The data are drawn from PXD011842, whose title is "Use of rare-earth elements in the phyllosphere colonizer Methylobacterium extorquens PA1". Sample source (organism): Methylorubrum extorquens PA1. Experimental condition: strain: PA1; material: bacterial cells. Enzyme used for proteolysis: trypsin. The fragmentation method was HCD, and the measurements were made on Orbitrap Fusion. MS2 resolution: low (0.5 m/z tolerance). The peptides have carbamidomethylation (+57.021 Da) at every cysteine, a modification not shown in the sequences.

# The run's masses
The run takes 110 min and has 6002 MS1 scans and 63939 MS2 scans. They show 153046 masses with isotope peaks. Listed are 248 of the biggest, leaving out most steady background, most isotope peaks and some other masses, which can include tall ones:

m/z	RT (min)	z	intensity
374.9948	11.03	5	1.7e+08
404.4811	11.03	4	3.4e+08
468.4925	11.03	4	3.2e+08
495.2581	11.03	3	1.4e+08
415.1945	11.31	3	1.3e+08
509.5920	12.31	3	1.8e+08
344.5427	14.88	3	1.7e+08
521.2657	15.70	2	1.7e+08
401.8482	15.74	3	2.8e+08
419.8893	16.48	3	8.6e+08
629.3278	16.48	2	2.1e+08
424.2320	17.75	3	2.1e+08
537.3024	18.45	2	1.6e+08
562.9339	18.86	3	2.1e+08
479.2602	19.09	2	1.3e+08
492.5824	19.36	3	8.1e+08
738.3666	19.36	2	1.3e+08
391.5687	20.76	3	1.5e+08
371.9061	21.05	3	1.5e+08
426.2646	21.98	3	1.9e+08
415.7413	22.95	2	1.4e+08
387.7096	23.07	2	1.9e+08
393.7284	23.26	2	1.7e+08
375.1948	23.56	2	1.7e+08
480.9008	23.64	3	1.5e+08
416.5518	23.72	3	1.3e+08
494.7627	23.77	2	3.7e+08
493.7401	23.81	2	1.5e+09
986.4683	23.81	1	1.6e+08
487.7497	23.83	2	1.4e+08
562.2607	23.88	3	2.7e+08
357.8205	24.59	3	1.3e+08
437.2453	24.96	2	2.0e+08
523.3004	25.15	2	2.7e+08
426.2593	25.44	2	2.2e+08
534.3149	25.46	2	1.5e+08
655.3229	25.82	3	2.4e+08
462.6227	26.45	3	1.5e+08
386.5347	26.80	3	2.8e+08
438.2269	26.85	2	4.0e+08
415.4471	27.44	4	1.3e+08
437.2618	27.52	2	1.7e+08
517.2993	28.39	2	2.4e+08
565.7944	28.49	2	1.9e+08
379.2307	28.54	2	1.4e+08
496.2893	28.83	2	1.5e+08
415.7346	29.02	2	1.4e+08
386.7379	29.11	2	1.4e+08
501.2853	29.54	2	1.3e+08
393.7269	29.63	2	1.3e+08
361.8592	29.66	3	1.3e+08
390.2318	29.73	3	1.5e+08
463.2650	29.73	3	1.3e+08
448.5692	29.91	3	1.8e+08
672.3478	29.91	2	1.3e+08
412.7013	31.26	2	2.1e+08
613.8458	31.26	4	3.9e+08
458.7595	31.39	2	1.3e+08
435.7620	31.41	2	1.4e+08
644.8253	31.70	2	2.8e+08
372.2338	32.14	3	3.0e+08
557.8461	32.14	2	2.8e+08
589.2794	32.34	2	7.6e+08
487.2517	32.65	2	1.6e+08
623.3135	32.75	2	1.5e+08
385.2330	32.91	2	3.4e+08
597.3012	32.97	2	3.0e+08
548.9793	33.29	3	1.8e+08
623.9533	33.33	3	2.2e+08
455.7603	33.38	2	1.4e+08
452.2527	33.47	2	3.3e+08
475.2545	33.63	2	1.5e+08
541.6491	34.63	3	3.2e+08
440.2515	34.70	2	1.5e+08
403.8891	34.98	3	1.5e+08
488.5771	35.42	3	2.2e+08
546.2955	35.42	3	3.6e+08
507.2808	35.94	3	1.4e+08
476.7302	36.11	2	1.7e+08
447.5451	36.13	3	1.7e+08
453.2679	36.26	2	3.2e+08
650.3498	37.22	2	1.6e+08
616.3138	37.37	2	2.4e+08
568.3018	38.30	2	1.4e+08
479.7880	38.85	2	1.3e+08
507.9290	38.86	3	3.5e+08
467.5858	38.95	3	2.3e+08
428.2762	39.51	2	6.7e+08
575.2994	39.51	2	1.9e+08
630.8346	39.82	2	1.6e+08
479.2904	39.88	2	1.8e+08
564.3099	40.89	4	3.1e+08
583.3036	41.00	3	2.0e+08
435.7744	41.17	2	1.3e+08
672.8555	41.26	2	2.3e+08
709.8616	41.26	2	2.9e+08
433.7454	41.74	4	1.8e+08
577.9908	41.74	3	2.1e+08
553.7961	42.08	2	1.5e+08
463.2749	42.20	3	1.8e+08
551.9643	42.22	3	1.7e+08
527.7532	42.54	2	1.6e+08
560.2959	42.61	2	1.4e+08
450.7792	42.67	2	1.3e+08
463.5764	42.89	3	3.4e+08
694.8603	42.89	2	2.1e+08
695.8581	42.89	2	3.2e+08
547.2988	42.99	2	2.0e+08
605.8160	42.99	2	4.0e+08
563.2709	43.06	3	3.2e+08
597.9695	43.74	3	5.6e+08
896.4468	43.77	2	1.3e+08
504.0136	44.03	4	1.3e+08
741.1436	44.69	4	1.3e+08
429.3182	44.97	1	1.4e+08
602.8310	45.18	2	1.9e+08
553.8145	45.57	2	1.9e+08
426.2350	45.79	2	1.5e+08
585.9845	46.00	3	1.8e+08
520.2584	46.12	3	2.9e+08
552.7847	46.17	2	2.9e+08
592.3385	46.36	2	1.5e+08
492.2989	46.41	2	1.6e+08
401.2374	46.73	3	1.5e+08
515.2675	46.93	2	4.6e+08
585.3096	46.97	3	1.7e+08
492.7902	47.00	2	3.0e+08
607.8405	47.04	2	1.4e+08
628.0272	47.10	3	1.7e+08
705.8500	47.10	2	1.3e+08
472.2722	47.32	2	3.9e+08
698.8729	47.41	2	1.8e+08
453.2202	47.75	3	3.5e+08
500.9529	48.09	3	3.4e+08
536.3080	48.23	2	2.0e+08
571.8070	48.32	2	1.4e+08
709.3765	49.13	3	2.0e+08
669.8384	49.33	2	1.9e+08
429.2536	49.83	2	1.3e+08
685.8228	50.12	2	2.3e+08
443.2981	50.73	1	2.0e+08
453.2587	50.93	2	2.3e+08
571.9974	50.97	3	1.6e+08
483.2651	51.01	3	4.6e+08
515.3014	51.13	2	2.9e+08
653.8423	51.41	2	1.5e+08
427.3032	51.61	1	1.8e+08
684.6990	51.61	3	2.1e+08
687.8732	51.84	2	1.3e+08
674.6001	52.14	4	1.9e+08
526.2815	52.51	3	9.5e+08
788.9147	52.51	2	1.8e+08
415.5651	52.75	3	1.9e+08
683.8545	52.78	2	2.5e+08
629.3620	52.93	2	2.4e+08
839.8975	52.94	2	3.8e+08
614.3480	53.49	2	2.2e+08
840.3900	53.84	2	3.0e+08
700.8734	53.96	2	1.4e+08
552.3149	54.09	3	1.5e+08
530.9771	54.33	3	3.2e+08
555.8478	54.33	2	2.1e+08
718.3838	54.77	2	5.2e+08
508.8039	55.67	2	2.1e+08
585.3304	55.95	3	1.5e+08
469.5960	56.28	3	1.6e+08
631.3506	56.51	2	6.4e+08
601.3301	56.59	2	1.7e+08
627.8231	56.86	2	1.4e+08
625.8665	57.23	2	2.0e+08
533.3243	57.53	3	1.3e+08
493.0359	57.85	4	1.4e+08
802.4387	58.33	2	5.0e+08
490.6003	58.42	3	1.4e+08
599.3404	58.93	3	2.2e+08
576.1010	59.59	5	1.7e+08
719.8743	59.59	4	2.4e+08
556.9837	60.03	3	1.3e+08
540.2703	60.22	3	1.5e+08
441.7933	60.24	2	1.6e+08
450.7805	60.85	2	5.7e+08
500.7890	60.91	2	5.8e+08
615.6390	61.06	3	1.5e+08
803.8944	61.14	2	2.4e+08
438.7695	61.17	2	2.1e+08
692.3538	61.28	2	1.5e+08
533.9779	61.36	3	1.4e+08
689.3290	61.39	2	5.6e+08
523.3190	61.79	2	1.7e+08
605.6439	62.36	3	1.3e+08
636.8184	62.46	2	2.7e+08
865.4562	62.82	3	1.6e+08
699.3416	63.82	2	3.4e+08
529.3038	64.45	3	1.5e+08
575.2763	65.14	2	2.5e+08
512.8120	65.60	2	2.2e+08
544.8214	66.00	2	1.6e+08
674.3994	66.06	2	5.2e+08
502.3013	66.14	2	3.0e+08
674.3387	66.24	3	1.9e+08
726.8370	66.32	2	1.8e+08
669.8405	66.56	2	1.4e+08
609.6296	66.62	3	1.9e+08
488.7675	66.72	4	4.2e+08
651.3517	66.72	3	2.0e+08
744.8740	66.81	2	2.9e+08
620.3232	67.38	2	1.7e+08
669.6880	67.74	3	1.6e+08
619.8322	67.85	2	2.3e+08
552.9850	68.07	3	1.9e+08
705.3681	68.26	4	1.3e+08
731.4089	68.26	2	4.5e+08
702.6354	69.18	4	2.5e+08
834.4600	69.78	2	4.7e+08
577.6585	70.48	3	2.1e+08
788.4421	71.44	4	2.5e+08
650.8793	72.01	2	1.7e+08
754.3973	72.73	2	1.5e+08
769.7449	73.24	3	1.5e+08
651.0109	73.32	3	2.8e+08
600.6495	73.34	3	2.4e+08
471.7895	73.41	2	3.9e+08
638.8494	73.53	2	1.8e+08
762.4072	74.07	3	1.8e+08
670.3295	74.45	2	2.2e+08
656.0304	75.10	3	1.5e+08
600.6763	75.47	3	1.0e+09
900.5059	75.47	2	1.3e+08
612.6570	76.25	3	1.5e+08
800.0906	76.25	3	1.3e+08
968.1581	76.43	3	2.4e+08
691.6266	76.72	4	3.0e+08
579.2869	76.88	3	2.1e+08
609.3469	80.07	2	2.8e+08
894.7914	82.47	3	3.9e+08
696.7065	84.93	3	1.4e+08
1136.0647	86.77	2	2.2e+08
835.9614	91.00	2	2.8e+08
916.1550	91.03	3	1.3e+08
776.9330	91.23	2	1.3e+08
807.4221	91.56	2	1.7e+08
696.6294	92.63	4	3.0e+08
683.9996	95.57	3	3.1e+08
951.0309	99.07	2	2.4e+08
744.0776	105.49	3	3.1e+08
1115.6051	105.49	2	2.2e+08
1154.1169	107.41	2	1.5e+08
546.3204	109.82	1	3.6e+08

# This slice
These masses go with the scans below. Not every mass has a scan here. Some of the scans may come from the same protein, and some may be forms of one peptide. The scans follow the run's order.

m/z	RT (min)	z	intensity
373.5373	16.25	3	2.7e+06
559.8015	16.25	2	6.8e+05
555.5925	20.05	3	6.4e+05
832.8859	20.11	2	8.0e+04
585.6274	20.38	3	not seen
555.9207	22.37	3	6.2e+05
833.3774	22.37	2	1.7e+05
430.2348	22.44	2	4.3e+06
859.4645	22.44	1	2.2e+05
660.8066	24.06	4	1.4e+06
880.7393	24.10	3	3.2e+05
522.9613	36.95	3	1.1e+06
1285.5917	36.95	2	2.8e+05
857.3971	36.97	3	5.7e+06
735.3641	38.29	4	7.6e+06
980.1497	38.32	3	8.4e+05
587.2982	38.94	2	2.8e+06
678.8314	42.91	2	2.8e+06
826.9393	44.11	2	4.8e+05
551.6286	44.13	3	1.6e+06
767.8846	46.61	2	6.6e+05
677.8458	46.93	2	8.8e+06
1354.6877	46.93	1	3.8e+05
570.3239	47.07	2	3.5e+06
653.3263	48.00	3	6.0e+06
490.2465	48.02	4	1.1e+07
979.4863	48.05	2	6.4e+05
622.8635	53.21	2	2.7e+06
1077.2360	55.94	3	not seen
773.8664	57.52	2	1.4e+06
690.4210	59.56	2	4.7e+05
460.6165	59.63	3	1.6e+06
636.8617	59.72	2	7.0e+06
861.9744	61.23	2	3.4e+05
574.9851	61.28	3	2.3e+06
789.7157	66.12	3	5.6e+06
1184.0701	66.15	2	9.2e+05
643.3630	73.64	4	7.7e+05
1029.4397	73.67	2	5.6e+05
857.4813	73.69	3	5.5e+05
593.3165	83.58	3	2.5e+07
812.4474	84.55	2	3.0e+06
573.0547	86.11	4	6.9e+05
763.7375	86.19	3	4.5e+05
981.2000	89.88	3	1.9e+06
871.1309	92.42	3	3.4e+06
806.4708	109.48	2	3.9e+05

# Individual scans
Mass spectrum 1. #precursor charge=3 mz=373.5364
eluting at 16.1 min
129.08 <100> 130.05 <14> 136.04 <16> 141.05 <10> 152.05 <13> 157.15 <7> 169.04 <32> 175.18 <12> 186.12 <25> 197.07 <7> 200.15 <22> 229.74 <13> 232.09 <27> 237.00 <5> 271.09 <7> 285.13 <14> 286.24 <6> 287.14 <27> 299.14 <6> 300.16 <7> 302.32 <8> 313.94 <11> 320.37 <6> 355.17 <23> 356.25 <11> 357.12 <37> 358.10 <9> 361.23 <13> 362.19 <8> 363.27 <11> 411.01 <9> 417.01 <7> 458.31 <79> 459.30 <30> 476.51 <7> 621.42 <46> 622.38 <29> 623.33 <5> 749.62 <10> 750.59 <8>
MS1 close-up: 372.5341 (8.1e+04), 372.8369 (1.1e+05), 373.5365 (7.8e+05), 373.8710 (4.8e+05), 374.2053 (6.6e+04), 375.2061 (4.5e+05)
Peak labels:
y1 +R	175.18
y2 +G	232.09
y3 +E	361.23
y4 +P	458.31
y4++	229.74
y5 +Y	621.42
y7++ +AK	411.01
b2 +GQ	186.12
b3 +I	299.14
y1-H2O	157.15
y5-H2O++	302.32
b2-NH3	169.04
immonium Y	136.04
y4 iso1	459.30
Sequences that fit: {"GQIAKYPEGR": "secure, 99%"}

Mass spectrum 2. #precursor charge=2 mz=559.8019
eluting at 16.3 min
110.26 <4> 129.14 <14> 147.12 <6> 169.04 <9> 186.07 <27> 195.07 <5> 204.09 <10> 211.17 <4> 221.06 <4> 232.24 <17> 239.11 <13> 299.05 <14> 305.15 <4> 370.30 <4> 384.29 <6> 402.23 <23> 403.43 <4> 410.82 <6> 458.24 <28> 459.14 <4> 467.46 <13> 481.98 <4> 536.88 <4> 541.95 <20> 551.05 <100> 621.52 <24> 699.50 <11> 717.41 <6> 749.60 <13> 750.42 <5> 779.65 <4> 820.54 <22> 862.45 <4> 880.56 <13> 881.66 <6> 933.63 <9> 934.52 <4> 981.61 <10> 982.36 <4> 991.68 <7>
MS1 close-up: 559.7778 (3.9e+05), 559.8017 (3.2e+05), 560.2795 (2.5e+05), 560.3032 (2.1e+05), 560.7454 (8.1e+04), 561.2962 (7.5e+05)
The same neutral mass as scan 1, in a different charge state and at about the same time. Shared peaks include that scan's b2, b3, y2, y4, y5 and y7++.
Peak labels:
y2 +GR	232.24
y4 +PE	458.24
y5 +Y	621.52
y6 +K	749.60
y7 +A	820.54
y7++	410.82
y8 +I	933.63
y8++	467.46
b2 +GQ	186.07
b3 +I	299.05
b4 +A	370.30
b2-NH3	169.04
precursor-H2O++	551.05
y4 iso1	459.14
y6 iso1	750.42
y8 iso1	934.52
Sequences that fit: {"GQIAKYPEGR": "secure, 99%"}

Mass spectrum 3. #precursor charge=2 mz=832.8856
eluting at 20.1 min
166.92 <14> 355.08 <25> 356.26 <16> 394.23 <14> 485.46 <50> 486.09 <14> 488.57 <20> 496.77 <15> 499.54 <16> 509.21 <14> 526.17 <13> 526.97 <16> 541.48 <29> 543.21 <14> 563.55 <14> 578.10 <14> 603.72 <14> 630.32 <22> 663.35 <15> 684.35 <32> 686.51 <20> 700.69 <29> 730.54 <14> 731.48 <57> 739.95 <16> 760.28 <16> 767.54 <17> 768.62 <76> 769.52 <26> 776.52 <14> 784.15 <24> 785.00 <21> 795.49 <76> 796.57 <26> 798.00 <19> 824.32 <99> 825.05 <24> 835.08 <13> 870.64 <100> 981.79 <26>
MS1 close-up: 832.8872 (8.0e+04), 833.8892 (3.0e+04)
Peak labels:
y7	795.49
y9 +AD	981.79
y13++	739.95
b6	684.35
b8 +AD	870.64
a5	541.48
precursor-H2O++	824.32
y7 iso1	796.57
Sequences that fit: {"SVPREDADYTANGNR": "probable, 90%"}

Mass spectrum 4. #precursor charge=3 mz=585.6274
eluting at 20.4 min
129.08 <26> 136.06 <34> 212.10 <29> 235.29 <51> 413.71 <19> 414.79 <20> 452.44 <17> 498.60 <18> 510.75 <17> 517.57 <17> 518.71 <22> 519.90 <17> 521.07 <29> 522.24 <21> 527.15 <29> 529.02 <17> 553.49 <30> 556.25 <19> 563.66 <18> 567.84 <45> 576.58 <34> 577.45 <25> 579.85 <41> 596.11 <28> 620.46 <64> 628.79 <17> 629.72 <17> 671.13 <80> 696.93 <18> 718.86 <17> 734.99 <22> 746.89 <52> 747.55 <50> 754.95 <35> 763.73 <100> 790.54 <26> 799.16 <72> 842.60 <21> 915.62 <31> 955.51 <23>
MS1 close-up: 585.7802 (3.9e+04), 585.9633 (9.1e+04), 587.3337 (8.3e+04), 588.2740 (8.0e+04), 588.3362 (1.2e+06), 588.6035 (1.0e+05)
Peak labels:
y8	915.62
y11++ +PVK	620.46
y12++ +T	671.13
y13++ +Q	734.99
y14++ +G	763.73
y15++ +A	799.16
y16++ +S	842.60
b3-H2O	212.10
y5-H2O or y16-H2O+++	556.25
precursor-H2O+++	579.85
Sequences that fit: {"ASAGQTPVKPEDEAQAR": "secure, 99%"}

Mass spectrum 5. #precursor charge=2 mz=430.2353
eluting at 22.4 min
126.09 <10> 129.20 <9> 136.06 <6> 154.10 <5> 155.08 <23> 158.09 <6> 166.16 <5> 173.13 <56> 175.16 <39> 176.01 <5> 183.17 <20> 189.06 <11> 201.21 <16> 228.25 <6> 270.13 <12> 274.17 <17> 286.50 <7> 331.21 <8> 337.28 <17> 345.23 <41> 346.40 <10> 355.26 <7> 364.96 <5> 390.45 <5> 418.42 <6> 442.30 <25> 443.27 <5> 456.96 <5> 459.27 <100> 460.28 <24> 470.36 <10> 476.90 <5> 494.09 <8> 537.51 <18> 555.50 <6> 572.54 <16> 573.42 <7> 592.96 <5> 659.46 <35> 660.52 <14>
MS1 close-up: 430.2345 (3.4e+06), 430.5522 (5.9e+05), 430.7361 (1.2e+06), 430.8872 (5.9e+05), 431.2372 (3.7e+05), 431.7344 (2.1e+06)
Peak labels:
y1 +R	175.16
y2 +V	274.17
y3 +A	345.23
y4 +N	459.27
y6 +SL	659.46
b2 +EA	201.21
y1-NH3	158.09
y4-NH3	442.30
b2-H2O	183.17
b3-H2O	270.13
a2	173.13
y4-NH3 iso1	443.27
y4 iso1	460.28
y6 iso1	660.52
Sequences that fit: {"EASLNAVR": "secure, 99%"}

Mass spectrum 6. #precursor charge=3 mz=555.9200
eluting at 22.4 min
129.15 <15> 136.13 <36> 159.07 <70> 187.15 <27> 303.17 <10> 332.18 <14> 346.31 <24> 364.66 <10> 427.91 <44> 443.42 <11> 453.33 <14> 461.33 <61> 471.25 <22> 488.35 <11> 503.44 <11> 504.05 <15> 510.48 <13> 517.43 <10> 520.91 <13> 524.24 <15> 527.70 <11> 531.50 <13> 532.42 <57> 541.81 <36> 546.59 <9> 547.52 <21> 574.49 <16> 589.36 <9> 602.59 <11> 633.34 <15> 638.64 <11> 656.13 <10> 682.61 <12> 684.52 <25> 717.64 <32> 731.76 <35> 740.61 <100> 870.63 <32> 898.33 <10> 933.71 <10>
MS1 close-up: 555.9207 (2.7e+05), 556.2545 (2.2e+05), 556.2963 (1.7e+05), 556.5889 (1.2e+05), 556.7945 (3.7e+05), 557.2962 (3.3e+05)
Peak labels:
y3 +GNR	346.31
y4 +N(deam)	461.33
y5 +A	532.42
y6 +T	633.34
y13++	740.61
b2 +SV	187.15
b6	684.52
b8 +AD	870.63
b9++ +Y	517.43
a2	159.07
immonium Y	136.13
Sequences that fit: {"SVPREDADYTAN(deam)GNR": "probable, 85%"}

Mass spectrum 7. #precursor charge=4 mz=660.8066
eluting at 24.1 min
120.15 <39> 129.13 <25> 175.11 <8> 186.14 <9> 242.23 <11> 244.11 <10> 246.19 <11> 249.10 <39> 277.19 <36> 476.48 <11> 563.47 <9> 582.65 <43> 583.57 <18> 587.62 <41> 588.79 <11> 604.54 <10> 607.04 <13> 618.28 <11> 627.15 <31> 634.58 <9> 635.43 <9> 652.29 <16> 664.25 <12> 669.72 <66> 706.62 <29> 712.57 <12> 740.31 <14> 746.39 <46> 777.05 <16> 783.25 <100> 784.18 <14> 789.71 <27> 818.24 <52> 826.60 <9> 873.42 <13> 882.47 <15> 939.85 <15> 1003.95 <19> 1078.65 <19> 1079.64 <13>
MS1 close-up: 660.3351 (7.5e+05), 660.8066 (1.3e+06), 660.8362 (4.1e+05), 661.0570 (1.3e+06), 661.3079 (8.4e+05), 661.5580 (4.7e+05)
Peak labels:
y1 +R	175.11
y2 +A	246.19
y4 +TE	476.48
y5 +S	563.47
y15++	789.71
y16++ +G	818.24
y18++ +DQ	939.85
y21+++ +EGA	712.57
b2 +FE	277.19
b5-NH3	618.28
a2	249.10
b19+++ or y20+++	669.72
y22+++ or b7-NH3	746.39
b19++ or y20++	1003.95
immonium F	120.15
Sequences that fit: {"FEQTEGADQGGESVKKDEAASTEAR": "secure, 99%"}

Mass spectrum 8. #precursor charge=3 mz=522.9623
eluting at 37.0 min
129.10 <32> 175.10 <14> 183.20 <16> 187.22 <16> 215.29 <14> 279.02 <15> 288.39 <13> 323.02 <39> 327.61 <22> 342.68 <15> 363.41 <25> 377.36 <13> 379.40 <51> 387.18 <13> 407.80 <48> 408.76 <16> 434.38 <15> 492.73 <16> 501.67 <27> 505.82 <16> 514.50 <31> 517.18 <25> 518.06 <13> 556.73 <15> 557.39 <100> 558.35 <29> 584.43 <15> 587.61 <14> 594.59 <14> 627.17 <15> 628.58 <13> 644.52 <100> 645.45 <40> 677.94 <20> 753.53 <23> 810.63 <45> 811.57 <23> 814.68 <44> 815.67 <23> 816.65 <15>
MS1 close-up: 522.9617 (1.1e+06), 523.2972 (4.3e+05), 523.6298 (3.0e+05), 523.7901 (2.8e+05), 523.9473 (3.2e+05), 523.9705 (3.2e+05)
Peak labels:
y1 +R	175.10
y2 +L	288.39
y5 +GNK	587.61
y6 +G	644.52
y6++	323.02
y7++ +L	379.40
y8 +G	814.68
y8++	407.80
y10++ +PV	505.82
b3 +RDD	387.18
b5 +IG	557.39
b7 +PV	753.53
b7++	377.36
b8 +G	810.63
a1	129.10
precursor-H2O+++	517.18
b5 iso1	558.35
y6 iso1	645.45
b8 iso1	811.57
y8 iso1	815.67
Sequences that fit: {"RDDIGPVGLGGNKLR": "secure, 99%"}

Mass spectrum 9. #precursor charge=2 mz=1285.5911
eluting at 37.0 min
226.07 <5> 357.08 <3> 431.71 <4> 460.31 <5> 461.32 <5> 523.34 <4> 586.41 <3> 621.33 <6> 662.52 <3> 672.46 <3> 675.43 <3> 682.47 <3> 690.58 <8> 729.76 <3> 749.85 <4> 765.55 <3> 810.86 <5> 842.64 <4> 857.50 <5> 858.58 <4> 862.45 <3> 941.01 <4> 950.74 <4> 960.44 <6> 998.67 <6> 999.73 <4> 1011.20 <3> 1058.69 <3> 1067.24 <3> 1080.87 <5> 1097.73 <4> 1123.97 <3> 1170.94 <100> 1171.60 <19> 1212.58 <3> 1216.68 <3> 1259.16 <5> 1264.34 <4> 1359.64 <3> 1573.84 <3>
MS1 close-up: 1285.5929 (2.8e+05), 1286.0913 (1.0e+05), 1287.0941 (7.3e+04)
Peak labels:
y5	586.41
y9	998.67
y11 +DV	1212.58
y19++	941.01
y23++	1170.94
b6	690.58
b8 +PA	858.58
b10 +TV	1058.69
b6-H2O	672.46
a6	662.52
y9 iso1	999.73
Sequences that fit: {"TEPPQHPATVGAGDDVPEGENPEAR": "probable, 90%"}

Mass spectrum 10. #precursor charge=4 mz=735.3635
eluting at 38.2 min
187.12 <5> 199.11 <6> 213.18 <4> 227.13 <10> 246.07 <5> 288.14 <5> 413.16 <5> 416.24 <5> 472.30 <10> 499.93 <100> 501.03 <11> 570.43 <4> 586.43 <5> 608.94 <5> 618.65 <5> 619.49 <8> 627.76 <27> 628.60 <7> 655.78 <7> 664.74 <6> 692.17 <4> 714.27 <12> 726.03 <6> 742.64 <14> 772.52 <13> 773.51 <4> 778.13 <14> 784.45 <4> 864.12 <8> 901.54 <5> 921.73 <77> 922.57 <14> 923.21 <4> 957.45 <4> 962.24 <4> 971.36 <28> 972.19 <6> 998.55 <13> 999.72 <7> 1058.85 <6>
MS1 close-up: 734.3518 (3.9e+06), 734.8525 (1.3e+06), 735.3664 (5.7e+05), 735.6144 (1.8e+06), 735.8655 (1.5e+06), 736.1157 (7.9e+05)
Relative to scan 9, this peptide measures about 368.26 Da heavier. Recurring here: scan 9's y5 and y9. Shifted by that mass: that scan's b6 to 1058.85 (b9 here).
Peak labels:
y2 +AR	246.07
y4 +PE	472.30
y5 +N	586.43
y7 +GE	772.52
y8 +E	901.54
y9 +P	998.55
y9++	499.93
b2 +VL	213.18
b9	1058.85
b13++	714.27
b14++ +G	742.64
b15++ +A	778.13
b17++ +GD	864.12
b19++ +DV	971.36
b19-H2O++	962.24
b18++ or b8	921.73
y7 iso1	773.51
y9 iso1	999.72
Sequences that fit: {"VLRTEPPQHPATVGAGDDVPEGENPEAR": "secure, 99%"}

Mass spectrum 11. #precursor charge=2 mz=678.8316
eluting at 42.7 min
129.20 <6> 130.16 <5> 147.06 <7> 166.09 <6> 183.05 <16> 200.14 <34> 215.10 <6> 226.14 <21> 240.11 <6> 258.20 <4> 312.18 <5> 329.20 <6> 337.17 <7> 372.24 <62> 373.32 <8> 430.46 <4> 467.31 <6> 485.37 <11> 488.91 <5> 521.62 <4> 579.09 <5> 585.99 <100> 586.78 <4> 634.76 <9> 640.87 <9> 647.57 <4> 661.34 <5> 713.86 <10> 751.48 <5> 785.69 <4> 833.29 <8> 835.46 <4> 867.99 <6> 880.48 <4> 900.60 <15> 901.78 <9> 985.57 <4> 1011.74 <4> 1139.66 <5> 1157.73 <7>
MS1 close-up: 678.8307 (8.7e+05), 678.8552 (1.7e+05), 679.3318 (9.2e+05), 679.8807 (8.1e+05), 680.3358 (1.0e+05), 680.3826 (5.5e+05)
Peak labels:
y1 +K	147.06
y3 +PQ	372.24
y4 +L	485.37
y8	900.60
y10 +EQ	1157.73
b2 +AQ	200.14
b3 +E	329.20
b9	985.57
y1-H2O	129.20
y2-NH3	258.20
y4-H2O	467.31
y10-H2O	1139.66
b2-NH3	183.05
b3-NH3	312.18
y11-H2O++ or y11-NH3++	634.76
y3 iso1	373.32
y8 iso1	901.78
Sequences that fit: {"AQEQN(deam)GGWLPQK": "secure, 98%"}

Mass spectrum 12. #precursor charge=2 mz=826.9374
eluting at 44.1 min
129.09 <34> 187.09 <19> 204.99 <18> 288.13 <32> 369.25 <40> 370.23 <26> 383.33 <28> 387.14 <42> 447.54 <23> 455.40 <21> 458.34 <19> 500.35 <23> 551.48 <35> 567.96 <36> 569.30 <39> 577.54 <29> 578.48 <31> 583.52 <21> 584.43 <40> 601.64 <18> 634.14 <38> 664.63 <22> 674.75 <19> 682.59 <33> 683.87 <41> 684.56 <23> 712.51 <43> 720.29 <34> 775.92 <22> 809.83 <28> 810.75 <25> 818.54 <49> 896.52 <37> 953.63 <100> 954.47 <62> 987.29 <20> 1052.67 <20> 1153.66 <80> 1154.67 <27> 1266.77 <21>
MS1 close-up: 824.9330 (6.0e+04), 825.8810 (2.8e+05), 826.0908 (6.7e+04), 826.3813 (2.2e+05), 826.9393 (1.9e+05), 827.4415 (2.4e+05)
Peak labels:
y3 +HAR	383.33
y5 +SN	584.43
y6 +Q	712.51
y8 +AL	896.52
y9 +G	953.63
y10 +V	1052.67
y11 +T	1153.66
y11++	577.54
y12 +I	1266.77
y12++	634.14
y13++ +V	683.87
b2 +AD	187.09
b3 +T	288.13
b4 +V	387.14
b5 +I	500.35
b6 +T	601.64
b4-H2O	369.25
b6-H2O	583.52
b7-H2O	682.59
y9 iso1	954.47
y11 iso1	1154.67
Sequences that fit: {"ADTVITVGALQSNHAR": "secure, 99%"}

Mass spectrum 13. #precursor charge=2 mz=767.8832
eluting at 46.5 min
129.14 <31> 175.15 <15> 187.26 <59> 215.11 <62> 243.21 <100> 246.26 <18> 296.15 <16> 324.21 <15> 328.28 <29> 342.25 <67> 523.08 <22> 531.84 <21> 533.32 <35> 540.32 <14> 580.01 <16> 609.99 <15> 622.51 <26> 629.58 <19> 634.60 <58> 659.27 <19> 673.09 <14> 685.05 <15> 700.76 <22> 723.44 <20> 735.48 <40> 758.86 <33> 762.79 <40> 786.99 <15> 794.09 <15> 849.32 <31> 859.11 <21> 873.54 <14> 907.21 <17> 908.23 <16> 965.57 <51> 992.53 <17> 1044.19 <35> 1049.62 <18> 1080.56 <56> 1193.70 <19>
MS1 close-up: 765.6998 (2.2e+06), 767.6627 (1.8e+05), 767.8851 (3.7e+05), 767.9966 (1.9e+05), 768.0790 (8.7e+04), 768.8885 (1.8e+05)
Peak labels:
y1 +R	175.15
y2 +A	246.26
y5 +GTE	533.32
y6 +T	634.60
y7 +T	735.48
y9 +TE	965.57
y10 +D	1080.56
y11 +L	1193.70
b2 +EI	243.21
b3 +V	342.25
y10-H2O++	531.84
b3-H2O	324.21
a2	215.11
a8	873.54
precursor-H2O++	758.86
Sequences that fit: {"EIVLDTETTGTEAR": "secure, 99%"}

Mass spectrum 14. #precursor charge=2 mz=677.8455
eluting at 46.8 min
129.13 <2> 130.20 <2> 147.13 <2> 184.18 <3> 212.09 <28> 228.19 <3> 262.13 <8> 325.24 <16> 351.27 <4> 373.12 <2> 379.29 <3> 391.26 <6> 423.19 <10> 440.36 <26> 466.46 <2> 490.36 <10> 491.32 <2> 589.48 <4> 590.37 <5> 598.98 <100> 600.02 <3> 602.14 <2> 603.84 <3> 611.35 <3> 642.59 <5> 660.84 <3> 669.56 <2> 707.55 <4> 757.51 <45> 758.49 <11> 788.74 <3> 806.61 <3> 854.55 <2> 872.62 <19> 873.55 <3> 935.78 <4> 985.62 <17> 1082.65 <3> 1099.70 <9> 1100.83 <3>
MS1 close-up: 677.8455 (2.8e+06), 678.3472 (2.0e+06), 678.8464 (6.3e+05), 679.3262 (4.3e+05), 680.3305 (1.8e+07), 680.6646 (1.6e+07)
Peak labels:
y1 +K	147.13
y2 +D	262.13
y3 +E	391.26
y4 +V	490.36
y5 +V	589.48
y7 +PA	757.51
y7++	379.29
y8 +D	872.62
y9 +L	985.62
y10 +N	1099.70
y11++ +P	598.98
y1-H2O	129.13
y8-H2O	854.55
y10-NH3	1082.65
b5-NH3	466.46
a3	228.19
y4 iso1	491.32
y7 iso1	758.49
y8 iso1	873.55
y10 iso1	1100.83
Sequences that fit: {"ASPNLDPAVVEDK": "secure, 99%"}

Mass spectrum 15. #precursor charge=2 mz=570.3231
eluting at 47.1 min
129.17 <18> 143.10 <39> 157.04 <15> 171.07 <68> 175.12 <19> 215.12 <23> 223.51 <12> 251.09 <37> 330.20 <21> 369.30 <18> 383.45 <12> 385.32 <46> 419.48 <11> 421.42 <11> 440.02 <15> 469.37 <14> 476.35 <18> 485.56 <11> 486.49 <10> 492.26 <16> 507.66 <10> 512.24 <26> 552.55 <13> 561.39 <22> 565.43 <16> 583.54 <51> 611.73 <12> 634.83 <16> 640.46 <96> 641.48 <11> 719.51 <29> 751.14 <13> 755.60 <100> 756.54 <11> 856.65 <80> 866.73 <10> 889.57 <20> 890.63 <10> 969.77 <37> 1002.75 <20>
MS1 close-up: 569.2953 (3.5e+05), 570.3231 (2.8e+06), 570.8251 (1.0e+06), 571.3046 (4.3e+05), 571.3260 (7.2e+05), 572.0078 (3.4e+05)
Peak labels:
y1 +R	175.12
y5	583.54
y6 +G	640.46
y7 +D	755.60
y8 +T	856.65
y9 +L	969.77
y9++	485.56
b2 +VA	171.07
y4-NH3	469.37
y5-H2O	565.43
a2	143.10
y3 or b4	385.32
precursor-H2O++	561.39
y6 iso1	641.48
y7 iso1	756.54
Sequences that fit: {"VALTDGPTPIR": "secure, 99%"}

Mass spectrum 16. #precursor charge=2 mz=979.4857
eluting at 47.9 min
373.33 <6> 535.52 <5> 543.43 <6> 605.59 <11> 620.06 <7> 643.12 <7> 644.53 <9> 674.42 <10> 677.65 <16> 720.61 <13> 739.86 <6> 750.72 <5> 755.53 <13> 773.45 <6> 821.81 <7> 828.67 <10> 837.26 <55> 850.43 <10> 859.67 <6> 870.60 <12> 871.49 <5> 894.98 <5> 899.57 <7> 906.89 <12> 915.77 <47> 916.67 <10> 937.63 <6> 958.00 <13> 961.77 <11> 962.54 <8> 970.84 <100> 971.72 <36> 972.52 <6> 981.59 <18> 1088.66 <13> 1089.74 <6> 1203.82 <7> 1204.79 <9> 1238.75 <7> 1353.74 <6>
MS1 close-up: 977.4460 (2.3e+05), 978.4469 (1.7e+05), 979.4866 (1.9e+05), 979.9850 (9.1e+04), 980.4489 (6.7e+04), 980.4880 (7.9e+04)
Peak labels:
y5	605.59
y6 +D	720.61
y9 +RPD	1088.66
y10 +D	1203.82
y14++	837.26
b7	755.53
b8 +D	870.60
b11 +RPD	1238.75
b11++	620.06
b12 +D	1353.74
b12++	677.65
b16++	906.89
y3-H2O	373.33
precursor-H2O++	970.84
b8 iso1	871.49
y9 iso1	1089.74
Sequences that fit: {"GLDTPRDDRPDDLTMIK": "probable, 90%"}

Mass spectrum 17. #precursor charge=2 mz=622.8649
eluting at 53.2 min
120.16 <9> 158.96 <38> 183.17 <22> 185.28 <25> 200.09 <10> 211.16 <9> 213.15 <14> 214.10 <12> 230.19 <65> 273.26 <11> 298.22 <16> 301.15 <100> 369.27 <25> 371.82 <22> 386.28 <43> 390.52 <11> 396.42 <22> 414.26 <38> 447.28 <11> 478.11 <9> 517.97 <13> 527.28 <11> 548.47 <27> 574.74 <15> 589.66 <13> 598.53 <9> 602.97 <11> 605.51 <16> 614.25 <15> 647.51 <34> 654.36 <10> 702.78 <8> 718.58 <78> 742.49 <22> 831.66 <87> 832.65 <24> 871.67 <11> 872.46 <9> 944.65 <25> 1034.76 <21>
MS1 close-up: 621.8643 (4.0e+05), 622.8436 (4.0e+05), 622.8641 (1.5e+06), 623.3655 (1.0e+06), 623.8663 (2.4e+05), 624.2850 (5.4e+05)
Peak labels:
y4	390.52
y5 +G	447.28
y6 +T	548.47
y7 +V	647.51
y8 +A	718.58
y9 +I	831.66
y10 +I	944.65
b2 +TG	158.96
b3 +A	230.19
b4 +A	301.15
b5 +I	414.26
b6 +I	527.28
b7 +A	598.53
b5-H2O	396.42
a4	273.26
a5	386.28
precursor-H2O++	614.25
y9 iso1	832.65
Sequences that fit: {"TGAAIIAVTGSVGK": "secure, 99%"}

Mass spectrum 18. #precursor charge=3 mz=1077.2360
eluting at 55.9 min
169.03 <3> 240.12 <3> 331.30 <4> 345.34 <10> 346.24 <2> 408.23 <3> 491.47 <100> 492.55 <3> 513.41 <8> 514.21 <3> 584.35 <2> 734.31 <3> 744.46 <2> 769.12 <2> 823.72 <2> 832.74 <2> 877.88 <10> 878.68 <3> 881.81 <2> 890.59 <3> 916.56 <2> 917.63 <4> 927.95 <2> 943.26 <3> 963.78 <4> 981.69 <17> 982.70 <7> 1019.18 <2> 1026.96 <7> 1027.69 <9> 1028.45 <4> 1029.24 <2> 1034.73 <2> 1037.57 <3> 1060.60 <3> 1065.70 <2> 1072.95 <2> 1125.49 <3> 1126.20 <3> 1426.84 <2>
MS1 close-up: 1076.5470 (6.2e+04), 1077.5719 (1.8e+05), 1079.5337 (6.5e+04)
Peak labels: nothing assigned
Sequences that fit: no confident match

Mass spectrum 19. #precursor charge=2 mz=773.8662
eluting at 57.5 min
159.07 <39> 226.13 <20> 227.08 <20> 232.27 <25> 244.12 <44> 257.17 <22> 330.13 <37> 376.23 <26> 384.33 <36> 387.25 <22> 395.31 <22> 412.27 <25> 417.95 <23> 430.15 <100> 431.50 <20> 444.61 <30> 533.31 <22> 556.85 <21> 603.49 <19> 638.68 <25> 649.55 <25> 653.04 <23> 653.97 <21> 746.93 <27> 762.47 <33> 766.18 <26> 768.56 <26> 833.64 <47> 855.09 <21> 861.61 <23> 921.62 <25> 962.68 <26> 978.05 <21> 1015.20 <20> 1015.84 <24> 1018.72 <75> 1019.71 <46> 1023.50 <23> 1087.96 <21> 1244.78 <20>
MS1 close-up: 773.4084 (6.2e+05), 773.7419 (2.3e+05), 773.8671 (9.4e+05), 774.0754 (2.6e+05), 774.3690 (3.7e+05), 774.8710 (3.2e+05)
Peak labels:
y2 +RG	232.27
y4 +GS	376.23
y8	762.47
y9 +A	833.64
y11 +GQ	1018.72
b2 +EN	244.12
b3 +W	430.15
b2-H2O	226.13
b2-NH3	227.08
b3-H2O	412.27
b7-NH3	768.56
immonium W	159.07
y11 iso1	1019.71
Sequences that fit: {"ENWVGQASDLAGSRG": "secure, 99%"}

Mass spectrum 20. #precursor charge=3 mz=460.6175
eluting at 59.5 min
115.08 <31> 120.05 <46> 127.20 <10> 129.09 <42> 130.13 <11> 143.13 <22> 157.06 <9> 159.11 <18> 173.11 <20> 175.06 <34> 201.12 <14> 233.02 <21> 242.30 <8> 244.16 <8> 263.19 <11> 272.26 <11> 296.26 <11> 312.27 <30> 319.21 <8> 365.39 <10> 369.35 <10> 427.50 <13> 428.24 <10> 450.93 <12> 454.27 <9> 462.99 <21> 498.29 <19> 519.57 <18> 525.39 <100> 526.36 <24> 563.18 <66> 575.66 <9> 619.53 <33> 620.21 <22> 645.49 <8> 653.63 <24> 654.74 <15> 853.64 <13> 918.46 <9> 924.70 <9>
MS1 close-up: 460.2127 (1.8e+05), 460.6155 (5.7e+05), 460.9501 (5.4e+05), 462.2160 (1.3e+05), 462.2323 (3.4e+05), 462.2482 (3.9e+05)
Peak labels:
y1 +R	175.06
y5	525.39
y5++	263.19
y6 +K	653.63
y8 +SL	853.64
y8++	427.50
y9 +A	924.70
y9++	462.99
y10++ +L	519.57
y11++ +S	563.18
y12++ +L	619.53
b2 +AA	143.13
a2	115.08
y4 or b9++	428.24
y5 iso1	526.36
Sequences that fit: {"AALSLASLKPPVGR": "secure, 99%"}

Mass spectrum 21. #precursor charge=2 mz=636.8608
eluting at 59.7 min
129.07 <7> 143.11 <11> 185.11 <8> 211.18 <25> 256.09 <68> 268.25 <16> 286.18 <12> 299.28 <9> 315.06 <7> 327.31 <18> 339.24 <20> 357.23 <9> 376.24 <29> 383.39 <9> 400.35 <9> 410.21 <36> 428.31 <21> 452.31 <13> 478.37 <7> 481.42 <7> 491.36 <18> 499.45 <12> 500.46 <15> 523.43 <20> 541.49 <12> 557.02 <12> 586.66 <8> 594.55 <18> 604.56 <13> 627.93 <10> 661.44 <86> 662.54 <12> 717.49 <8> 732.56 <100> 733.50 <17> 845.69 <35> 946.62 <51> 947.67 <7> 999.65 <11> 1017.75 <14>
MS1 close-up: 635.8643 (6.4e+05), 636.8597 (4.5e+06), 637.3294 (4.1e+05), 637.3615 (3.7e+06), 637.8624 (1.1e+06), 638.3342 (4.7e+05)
Peak labels:
y4	376.24
y5 +D	491.36
y6 +I	604.56
y7 +G	661.44
y8 +A	732.56
y9 +L	845.69
y10 +T	946.62
y11 +A	1017.75
b2 +AA	143.11
b3 +L	256.09
b4 +A	327.31
b5 +T	428.31
b6 +L	541.49
y1-H2O	129.07
y6-H2O	586.66
y11-H2O	999.65
b5-H2O	410.21
b6-H2O	523.43
b7-H2O	594.55
a4	299.28
a5	400.35
precursor-H2O++	627.93
y7 iso1	662.54
y8 iso1	733.50
y10 iso1	947.67
Sequences that fit: {"AALATLAGIDTGAK": "secure, 99%"}

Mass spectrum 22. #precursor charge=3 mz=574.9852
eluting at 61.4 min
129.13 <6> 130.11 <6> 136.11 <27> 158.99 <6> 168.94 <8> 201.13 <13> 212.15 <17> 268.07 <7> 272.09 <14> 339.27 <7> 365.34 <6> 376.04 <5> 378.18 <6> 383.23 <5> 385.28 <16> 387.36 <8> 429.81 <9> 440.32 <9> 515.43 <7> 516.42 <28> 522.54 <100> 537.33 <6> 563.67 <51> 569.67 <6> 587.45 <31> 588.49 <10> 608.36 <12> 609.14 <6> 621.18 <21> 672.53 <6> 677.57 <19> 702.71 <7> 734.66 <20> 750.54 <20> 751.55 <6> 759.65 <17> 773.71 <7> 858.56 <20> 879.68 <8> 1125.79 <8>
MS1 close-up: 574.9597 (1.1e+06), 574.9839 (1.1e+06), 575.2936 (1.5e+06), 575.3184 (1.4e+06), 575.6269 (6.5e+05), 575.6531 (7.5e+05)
Against scan 14, the neutral mass is about 368.26 Da heavier. Moved by the same mass, divided by the ion's charge: that scan's y1 to 515.43 (y4 here), y3 to 759.65 (y6 here), y4 to 858.56 (y7 here), y7 to 1125.79 (y10 here), y7++ to 563.67 (y10++ here).
Peak labels:
y3 +VLR	387.36
y4 +K	515.43
y6 +ED	759.65
y7 +V	858.56
y7++	429.81
y10 +PAV	1125.79
y10++	563.67
y10+++	376.04
y11++ +D	621.18
y12++ +L	677.57
y13++ +N	734.66
y14+++ +P	522.54
b2 +AS	158.99
Sequences that fit: {"ASPNLDPAVVEDKVLR": "secure, 99%"}

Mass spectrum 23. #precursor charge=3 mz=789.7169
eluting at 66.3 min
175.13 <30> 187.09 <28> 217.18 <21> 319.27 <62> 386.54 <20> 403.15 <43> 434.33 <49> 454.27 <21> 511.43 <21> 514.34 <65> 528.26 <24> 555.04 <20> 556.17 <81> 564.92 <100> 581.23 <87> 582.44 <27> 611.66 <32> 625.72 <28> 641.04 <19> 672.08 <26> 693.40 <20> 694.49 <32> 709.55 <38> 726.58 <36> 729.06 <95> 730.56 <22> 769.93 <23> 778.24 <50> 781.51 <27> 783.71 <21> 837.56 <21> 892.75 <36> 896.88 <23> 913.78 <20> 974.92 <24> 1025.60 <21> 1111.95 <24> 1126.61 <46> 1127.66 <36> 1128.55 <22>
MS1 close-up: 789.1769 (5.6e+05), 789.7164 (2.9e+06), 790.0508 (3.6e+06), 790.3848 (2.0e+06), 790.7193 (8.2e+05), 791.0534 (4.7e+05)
Peak labels:
y1 +R	175.13
y3 +GS	319.27
y4 +D	434.33
y5 +F	581.23
y6 +L	694.49
y7 +S	781.51
y9 +DE	1025.60
y10 +T	1126.61
b2 +VS	187.09
b4 +SE	403.15
b9	913.78
b10++ +N	514.34
b11++ +T	564.92
b13++ +LT	672.08
b16++ +DES	837.56
y10 iso1	1127.66
Sequences that fit: {"VSSEPKDAVNTLTDESLFDGSR": "secure, 99%"}

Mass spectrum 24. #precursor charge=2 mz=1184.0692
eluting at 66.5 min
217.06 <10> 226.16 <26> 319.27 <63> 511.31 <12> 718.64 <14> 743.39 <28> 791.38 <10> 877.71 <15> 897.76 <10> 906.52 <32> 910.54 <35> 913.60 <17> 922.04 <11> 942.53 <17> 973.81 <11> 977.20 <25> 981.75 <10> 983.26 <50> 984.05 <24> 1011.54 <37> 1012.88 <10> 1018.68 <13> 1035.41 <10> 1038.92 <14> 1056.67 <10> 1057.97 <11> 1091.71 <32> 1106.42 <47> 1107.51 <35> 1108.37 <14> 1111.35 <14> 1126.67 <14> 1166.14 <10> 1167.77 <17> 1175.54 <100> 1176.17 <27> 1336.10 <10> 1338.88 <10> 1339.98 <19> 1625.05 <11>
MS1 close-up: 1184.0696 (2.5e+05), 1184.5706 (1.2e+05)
Same neutral mass as scan 23, at another charge and at about the same time. Shared peaks include that scan's b9, y3 and y10.
Peak labels:
y3 +GSR	319.27
y8	910.54
y10 +TD	1126.67
y15	1625.05
y18++ +PKD	983.26
b7	743.39
b9 +AV	913.60
precursor-H2O++	1175.54
Sequences that fit: {"VSSEPKDAVNTLTDESLFDGSR": "probable, 90%"}

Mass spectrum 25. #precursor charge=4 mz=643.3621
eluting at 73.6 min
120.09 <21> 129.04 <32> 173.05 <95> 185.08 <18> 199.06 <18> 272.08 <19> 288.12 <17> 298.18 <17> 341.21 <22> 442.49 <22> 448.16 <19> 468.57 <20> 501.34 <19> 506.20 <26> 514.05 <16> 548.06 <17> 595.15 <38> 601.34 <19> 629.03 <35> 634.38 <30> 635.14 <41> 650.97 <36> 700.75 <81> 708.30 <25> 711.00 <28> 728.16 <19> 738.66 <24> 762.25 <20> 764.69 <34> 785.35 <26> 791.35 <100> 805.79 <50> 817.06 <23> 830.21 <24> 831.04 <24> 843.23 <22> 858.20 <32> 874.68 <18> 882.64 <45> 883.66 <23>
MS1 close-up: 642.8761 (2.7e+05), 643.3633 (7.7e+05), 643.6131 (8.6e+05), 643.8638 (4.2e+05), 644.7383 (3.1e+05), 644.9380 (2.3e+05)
Peak labels:
y4	501.34
y8	785.35
y9 +P	882.64
y14++	708.30
y15++ +I	764.69
y21+++	700.75
b3 +SLS	288.12
b4-H2O	341.21
a2	173.05
y2-NH3 or b6++	272.08
y13++ or b20+++	634.38
immonium F	120.09
y9 iso1	883.66
Sequences that fit: {"SLSAIADAKGEIFSGLKPGGVAVINR": "probable, 90%"}

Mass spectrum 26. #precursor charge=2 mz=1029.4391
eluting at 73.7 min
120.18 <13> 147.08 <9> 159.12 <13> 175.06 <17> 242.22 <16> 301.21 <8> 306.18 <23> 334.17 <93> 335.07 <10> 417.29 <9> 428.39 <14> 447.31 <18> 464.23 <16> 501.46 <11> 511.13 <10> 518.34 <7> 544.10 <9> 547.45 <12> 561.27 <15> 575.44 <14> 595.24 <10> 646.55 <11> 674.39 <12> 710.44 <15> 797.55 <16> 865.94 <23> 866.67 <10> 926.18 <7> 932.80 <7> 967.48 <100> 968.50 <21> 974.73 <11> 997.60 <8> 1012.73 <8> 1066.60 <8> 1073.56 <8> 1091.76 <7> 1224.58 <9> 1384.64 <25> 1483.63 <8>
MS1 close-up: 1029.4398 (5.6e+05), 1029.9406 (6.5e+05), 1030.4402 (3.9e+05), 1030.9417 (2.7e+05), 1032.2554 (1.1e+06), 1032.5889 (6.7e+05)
Peak labels:
y1 +K	147.08
y5	595.24
y6 +D	710.44
y8 +PC	967.48
y9 +V	1066.60
y11 +GT	1224.58
y12 +C	1384.64
y13 +V	1483.63
b2 +FW	334.17
b3 +I	447.31
b4 +Q	575.44
b5 +V	674.39
b9	1091.76
y4-H2O	417.29
y14-H2O++	797.55
b8-H2O	974.73
b9-H2O	1073.56
a2	306.18
a4	547.45
a5	646.55
immonium W	159.12
y8 iso1	968.50
Sequences that fit: {"FWIQVCGTVPCDCCGAK": "secure, 99%"}

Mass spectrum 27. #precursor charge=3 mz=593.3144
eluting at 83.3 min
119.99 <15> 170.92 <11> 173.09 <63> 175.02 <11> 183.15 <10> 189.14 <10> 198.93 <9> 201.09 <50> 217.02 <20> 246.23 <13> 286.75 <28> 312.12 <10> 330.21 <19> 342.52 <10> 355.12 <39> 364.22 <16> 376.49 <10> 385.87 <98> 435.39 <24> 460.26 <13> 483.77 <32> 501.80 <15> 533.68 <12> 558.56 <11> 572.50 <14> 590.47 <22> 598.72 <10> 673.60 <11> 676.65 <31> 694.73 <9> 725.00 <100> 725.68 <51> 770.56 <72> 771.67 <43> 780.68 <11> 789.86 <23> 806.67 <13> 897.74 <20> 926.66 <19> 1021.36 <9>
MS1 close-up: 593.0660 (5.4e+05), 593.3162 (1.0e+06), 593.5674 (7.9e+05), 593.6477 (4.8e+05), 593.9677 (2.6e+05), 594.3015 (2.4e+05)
Peak labels:
y1 +R	175.02
y2 +A	246.23
y8++	460.26
y9++ +F	533.68
y10++ +L	590.47
y12++ +GD	676.65
y13++ +P	725.00
y13+++	483.77
y14++ +E	789.86
b2 +SL	201.09
b3 +E	330.21
b2-H2O	183.15
b3-H2O	312.12
a2	173.09
immonium F	119.99
Sequences that fit: {"SLEPGDLFFAIRGEAR": "secure, 99%"}

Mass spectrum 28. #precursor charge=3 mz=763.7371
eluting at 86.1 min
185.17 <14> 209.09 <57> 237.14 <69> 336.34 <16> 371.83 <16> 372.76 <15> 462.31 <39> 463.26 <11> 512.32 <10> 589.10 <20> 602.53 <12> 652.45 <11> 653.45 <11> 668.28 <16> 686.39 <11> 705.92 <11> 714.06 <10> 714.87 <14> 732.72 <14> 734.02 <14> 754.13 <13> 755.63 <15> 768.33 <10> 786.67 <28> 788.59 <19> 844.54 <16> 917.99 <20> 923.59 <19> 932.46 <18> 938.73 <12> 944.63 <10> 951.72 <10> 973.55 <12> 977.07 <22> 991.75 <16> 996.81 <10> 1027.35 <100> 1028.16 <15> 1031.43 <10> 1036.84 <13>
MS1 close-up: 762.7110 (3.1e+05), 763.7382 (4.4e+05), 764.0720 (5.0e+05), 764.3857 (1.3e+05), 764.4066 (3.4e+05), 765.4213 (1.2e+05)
Peak labels:
y6	602.53
y8 +AL	786.67
y9 +H	923.59
y9++	462.31
y10 +I	1036.84
y19++	991.75
y20++ +A	1027.35
b2 +HV	237.14
b16++	844.54
b21+++	705.92
a2	209.09
Sequences that fit: {"HVAMNSLGVLACIHALGADLAR": "probable, 90%"}

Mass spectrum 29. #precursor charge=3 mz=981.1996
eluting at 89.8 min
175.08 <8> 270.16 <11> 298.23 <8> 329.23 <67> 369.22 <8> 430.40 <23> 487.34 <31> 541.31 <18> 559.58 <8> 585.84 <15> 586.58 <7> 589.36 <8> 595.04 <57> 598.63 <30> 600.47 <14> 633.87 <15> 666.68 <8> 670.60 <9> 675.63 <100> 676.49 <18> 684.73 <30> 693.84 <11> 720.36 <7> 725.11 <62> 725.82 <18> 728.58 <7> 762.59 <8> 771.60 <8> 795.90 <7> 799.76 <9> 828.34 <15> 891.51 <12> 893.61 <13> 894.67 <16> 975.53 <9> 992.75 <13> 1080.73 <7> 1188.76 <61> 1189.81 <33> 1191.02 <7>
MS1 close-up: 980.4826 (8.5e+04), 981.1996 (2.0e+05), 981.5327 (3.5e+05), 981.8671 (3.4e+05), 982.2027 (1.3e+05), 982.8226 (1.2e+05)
Peak labels:
y1 +R	175.08
y3 +PG	329.23
y4 +T	430.40
y5 +G	487.34
y6 +L	600.47
y7 +Q	728.58
y8 +Y	891.51
y9 +T	992.75
y11 +PV	1188.76
y11++	595.04
b10	1080.73
b10++	541.31
b11++ +D	598.63
b12++ +A	633.87
b13++ +T	684.73
b15++ +VM	799.76
b16++ +G	828.34
b14-H2O++	725.11
y11 iso1	1189.81
Sequences that fit: {"ILTRPDVSVVDATVMGVPVTYQLGTPGR": "secure, 99%"}

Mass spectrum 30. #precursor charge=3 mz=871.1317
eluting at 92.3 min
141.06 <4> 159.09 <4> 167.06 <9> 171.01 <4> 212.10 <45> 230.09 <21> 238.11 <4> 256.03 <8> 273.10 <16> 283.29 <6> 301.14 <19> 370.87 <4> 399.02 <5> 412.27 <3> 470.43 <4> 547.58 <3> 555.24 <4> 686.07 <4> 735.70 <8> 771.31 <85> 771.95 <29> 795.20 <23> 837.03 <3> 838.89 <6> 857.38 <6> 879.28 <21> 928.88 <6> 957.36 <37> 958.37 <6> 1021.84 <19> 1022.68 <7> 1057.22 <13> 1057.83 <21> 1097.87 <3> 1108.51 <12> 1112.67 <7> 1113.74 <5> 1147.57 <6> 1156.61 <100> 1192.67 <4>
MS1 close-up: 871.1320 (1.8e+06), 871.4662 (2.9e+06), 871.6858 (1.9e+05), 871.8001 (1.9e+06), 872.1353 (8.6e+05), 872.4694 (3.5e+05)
Peak labels:
y13++	686.07
y14++ +V	735.70
y17++ +TDA	879.28
y18++ +V	928.88
y19++ +G	957.36
y20++ +E	1021.84
y21++ +A	1057.22
y23++ +PT	1156.61
y24+++ +A	795.20
b2 +GT	159.09
b3 +A	230.09
b4 +A	301.14
b2-H2O	141.06
b3-H2O	212.10
b4-H2O	283.29
a4	273.10
y15++ or y23+++	771.31
Sequences that fit: {"GTAAPTAEGVTDAVLATLRPGDAVMVK": "probable, 90%"}

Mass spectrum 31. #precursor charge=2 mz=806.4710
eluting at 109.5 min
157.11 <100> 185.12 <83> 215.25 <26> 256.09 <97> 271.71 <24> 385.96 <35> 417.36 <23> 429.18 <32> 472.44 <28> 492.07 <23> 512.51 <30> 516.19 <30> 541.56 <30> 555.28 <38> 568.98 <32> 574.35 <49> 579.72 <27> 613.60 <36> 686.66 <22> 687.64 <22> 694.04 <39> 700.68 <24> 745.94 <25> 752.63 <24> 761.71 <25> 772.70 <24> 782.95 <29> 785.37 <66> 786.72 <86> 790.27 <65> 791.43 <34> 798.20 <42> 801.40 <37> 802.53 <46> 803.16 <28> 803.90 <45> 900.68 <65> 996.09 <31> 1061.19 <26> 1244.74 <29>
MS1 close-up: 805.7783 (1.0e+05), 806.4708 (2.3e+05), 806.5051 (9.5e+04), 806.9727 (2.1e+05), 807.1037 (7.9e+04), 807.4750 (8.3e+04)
Peak labels:
y4	472.44
y6 +TL	686.66
y7 +D	801.40
y8 +V	900.68
b2 +AI	185.12
b3 +A	256.09
a2 or y1-H2O	157.11
Sequences that fit: {"AIALEDVVDTLLLAR": "secure, 99%"}

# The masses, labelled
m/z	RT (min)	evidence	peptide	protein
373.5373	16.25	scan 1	GQIAKYPEGR	NADH-quinone oxidoreductase, E subunit (B7KQ62)
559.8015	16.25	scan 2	GQIAKYPEGR	NADH-quinone oxidoreductase, E subunit (B7KQ62)
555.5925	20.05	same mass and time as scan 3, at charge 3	SVPREDADYTANGNR	Pyridoxal-5'-phosphate-dependent protein beta subunit (B7L2J1)
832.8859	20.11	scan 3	SVPREDADYTANGNR	Pyridoxal-5'-phosphate-dependent protein beta subunit (B7L2J1)
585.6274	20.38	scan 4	ASAGQTPVKPEDEAQAR	NADH-quinone oxidoreductase, E subunit (B7KQ62)
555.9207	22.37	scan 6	SVPREDADYTAN(deam)GNR	Pyridoxal-5'-phosphate-dependent protein beta subunit (B7L2J1)
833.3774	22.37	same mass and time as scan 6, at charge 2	SVPREDADYTAN(deam)GNR	Pyridoxal-5'-phosphate-dependent protein beta subunit (B7L2J1)
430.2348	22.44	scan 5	EASLNAVR	murF
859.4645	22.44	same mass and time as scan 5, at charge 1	EASLNAVR	murF
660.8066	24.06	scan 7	FEQTEGADQGGESVKKDEAASTEAR	NADH-quinone oxidoreductase, E subunit (B7KQ62)
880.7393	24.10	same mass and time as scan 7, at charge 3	FEQTEGADQGGESVKKDEAASTEAR	NADH-quinone oxidoreductase, E subunit (B7KQ62)
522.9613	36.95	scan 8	RDDIGPVGLGGNKLR	Pyridoxal-5'-phosphate-dependent protein beta subunit (B7L2J1)
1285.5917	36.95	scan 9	TEPPQHPATVGAGDDVPEGENPEAR	NADH-quinone oxidoreductase, E subunit (B7KQ62)
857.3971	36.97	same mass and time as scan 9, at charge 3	TEPPQHPATVGAGDDVPEGENPEAR	NADH-quinone oxidoreductase, E subunit (B7KQ62)
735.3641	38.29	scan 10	VLRTEPPQHPATVGAGDDVPEGENPEAR	NADH-quinone oxidoreductase, E subunit (B7KQ62)
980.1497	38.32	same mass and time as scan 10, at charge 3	VLRTEPPQHPATVGAGDDVPEGENPEAR	NADH-quinone oxidoreductase, E subunit (B7KQ62)
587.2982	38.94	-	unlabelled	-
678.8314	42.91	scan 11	AQEQN(deam)GGWLPQK	NADH-quinone oxidoreductase, E subunit (B7KQ62)
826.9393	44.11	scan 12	ADTVITVGALQSNHAR	Pyridoxal-5'-phosphate-dependent protein beta subunit (B7L2J1)
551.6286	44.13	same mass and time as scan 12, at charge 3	ADTVITVGALQSNHAR	Pyridoxal-5'-phosphate-dependent protein beta subunit (B7L2J1)
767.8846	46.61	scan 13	EIVLDTETTGTEAR	dnaQ
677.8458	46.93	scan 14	ASPNLDPAVVEDK	NADH-quinone oxidoreductase, E subunit (B7KQ62)
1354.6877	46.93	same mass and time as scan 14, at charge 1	ASPNLDPAVVEDK	NADH-quinone oxidoreductase, E subunit (B7KQ62)
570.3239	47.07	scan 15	VALTDGPTPIR	Pyridoxal-5'-phosphate-dependent protein beta subunit (B7L2J1)
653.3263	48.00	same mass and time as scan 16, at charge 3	GLDTPRDDRPDDLTMIK	NADH-quinone oxidoreductase, E subunit (B7KQ62)
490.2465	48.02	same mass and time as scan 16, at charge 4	GLDTPRDDRPDDLTMIK	NADH-quinone oxidoreductase, E subunit (B7KQ62)
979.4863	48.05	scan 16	GLDTPRDDRPDDLTMIK	NADH-quinone oxidoreductase, E subunit (B7KQ62)
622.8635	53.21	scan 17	TGAAIIAVTGSVGK	murF
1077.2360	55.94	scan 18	unlabelled	-
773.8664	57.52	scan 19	ENWVGQASDLAGSRG	NADH-quinone oxidoreductase, E subunit (B7KQ62)
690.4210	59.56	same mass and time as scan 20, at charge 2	AALSLASLKPPVGR	murF
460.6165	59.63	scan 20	AALSLASLKPPVGR	murF
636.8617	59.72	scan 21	AALATLAGIDTGAK	murF
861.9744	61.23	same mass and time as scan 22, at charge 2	ASPNLDPAVVEDKVLR	NADH-quinone oxidoreductase, E subunit (B7KQ62)
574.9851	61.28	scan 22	ASPNLDPAVVEDKVLR	NADH-quinone oxidoreductase, E subunit (B7KQ62)
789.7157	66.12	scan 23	VSSEPKDAVNTLTDESLFDGSR	NADH-quinone oxidoreductase, E subunit (B7KQ62)
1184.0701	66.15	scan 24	VSSEPKDAVNTLTDESLFDGSR	NADH-quinone oxidoreductase, E subunit (B7KQ62)
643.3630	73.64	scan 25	SLSAIADAKGEIFSGLKPGGVAVINR	murF
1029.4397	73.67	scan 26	FWIQVCGTVPCDCCGAK	NADH-quinone oxidoreductase, E subunit (B7KQ62)
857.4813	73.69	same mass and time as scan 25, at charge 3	SLSAIADAKGEIFSGLKPGGVAVINR	murF
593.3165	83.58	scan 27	SLEPGDLFFAIRGEAR	murF
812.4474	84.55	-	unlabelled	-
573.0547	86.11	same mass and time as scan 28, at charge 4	HVAMNSLGVLACIHALGADLAR	murF
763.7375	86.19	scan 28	HVAMNSLGVLACIHALGADLAR	murF
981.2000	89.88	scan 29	ILTRPDVSVVDATVMGVPVTYQLGTPGR	murF
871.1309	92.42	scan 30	GTAAPTAEGVTDAVLATLRPGDAVMVK	murF
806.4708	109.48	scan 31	AIALEDVVDTLLLAR	dnaQ

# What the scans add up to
- Scans 1, 2, 4, 7, 9, 10, 11, 14, 16, 19, 22, 23, 24 and 26: 12 peptides of NADH-quinone oxidoreductase, E subunit (Mchl_1210, B7KQ62, Methylorubrum extorquens). These scans cover residues 28-37, 49-60, 94-110, 186-207, 215-239, 267-283, 287-327, 337-353 and 398-412 of its 412 residues.
- Scans 3, 6, 8, 12 and 15: 4 peptides of Pyridoxal-5'-phosphate-dependent protein beta subunit (Mchl_2636, B7L2J1, Methylorubrum extorquens). These scans cover residues 9-19, 41-55, 69-84 and 104-118 of its 335 residues.
- Scans 5, 17, 20, 21, 25, 27, 28, 29 and 30: 9 peptides of UDP-N-acetylmuramoyl-tripeptide--D-alanyl-D-alanine ligase (murF, A0AAX3WEB3, Methylorubrum extorquens). These scans cover residues 36-51, 110-123, 206-231, 267-330, 359-372, 428-454 and 480-487 of its 487 residues.
- Scans 13 and 31: 2 peptides of DNA polymerase III subunit epsilon (dnaQ, A0A1S1P287, Methylorubrum extorquens). These scans cover residues 4-17 and 113-127 of its 236 residues.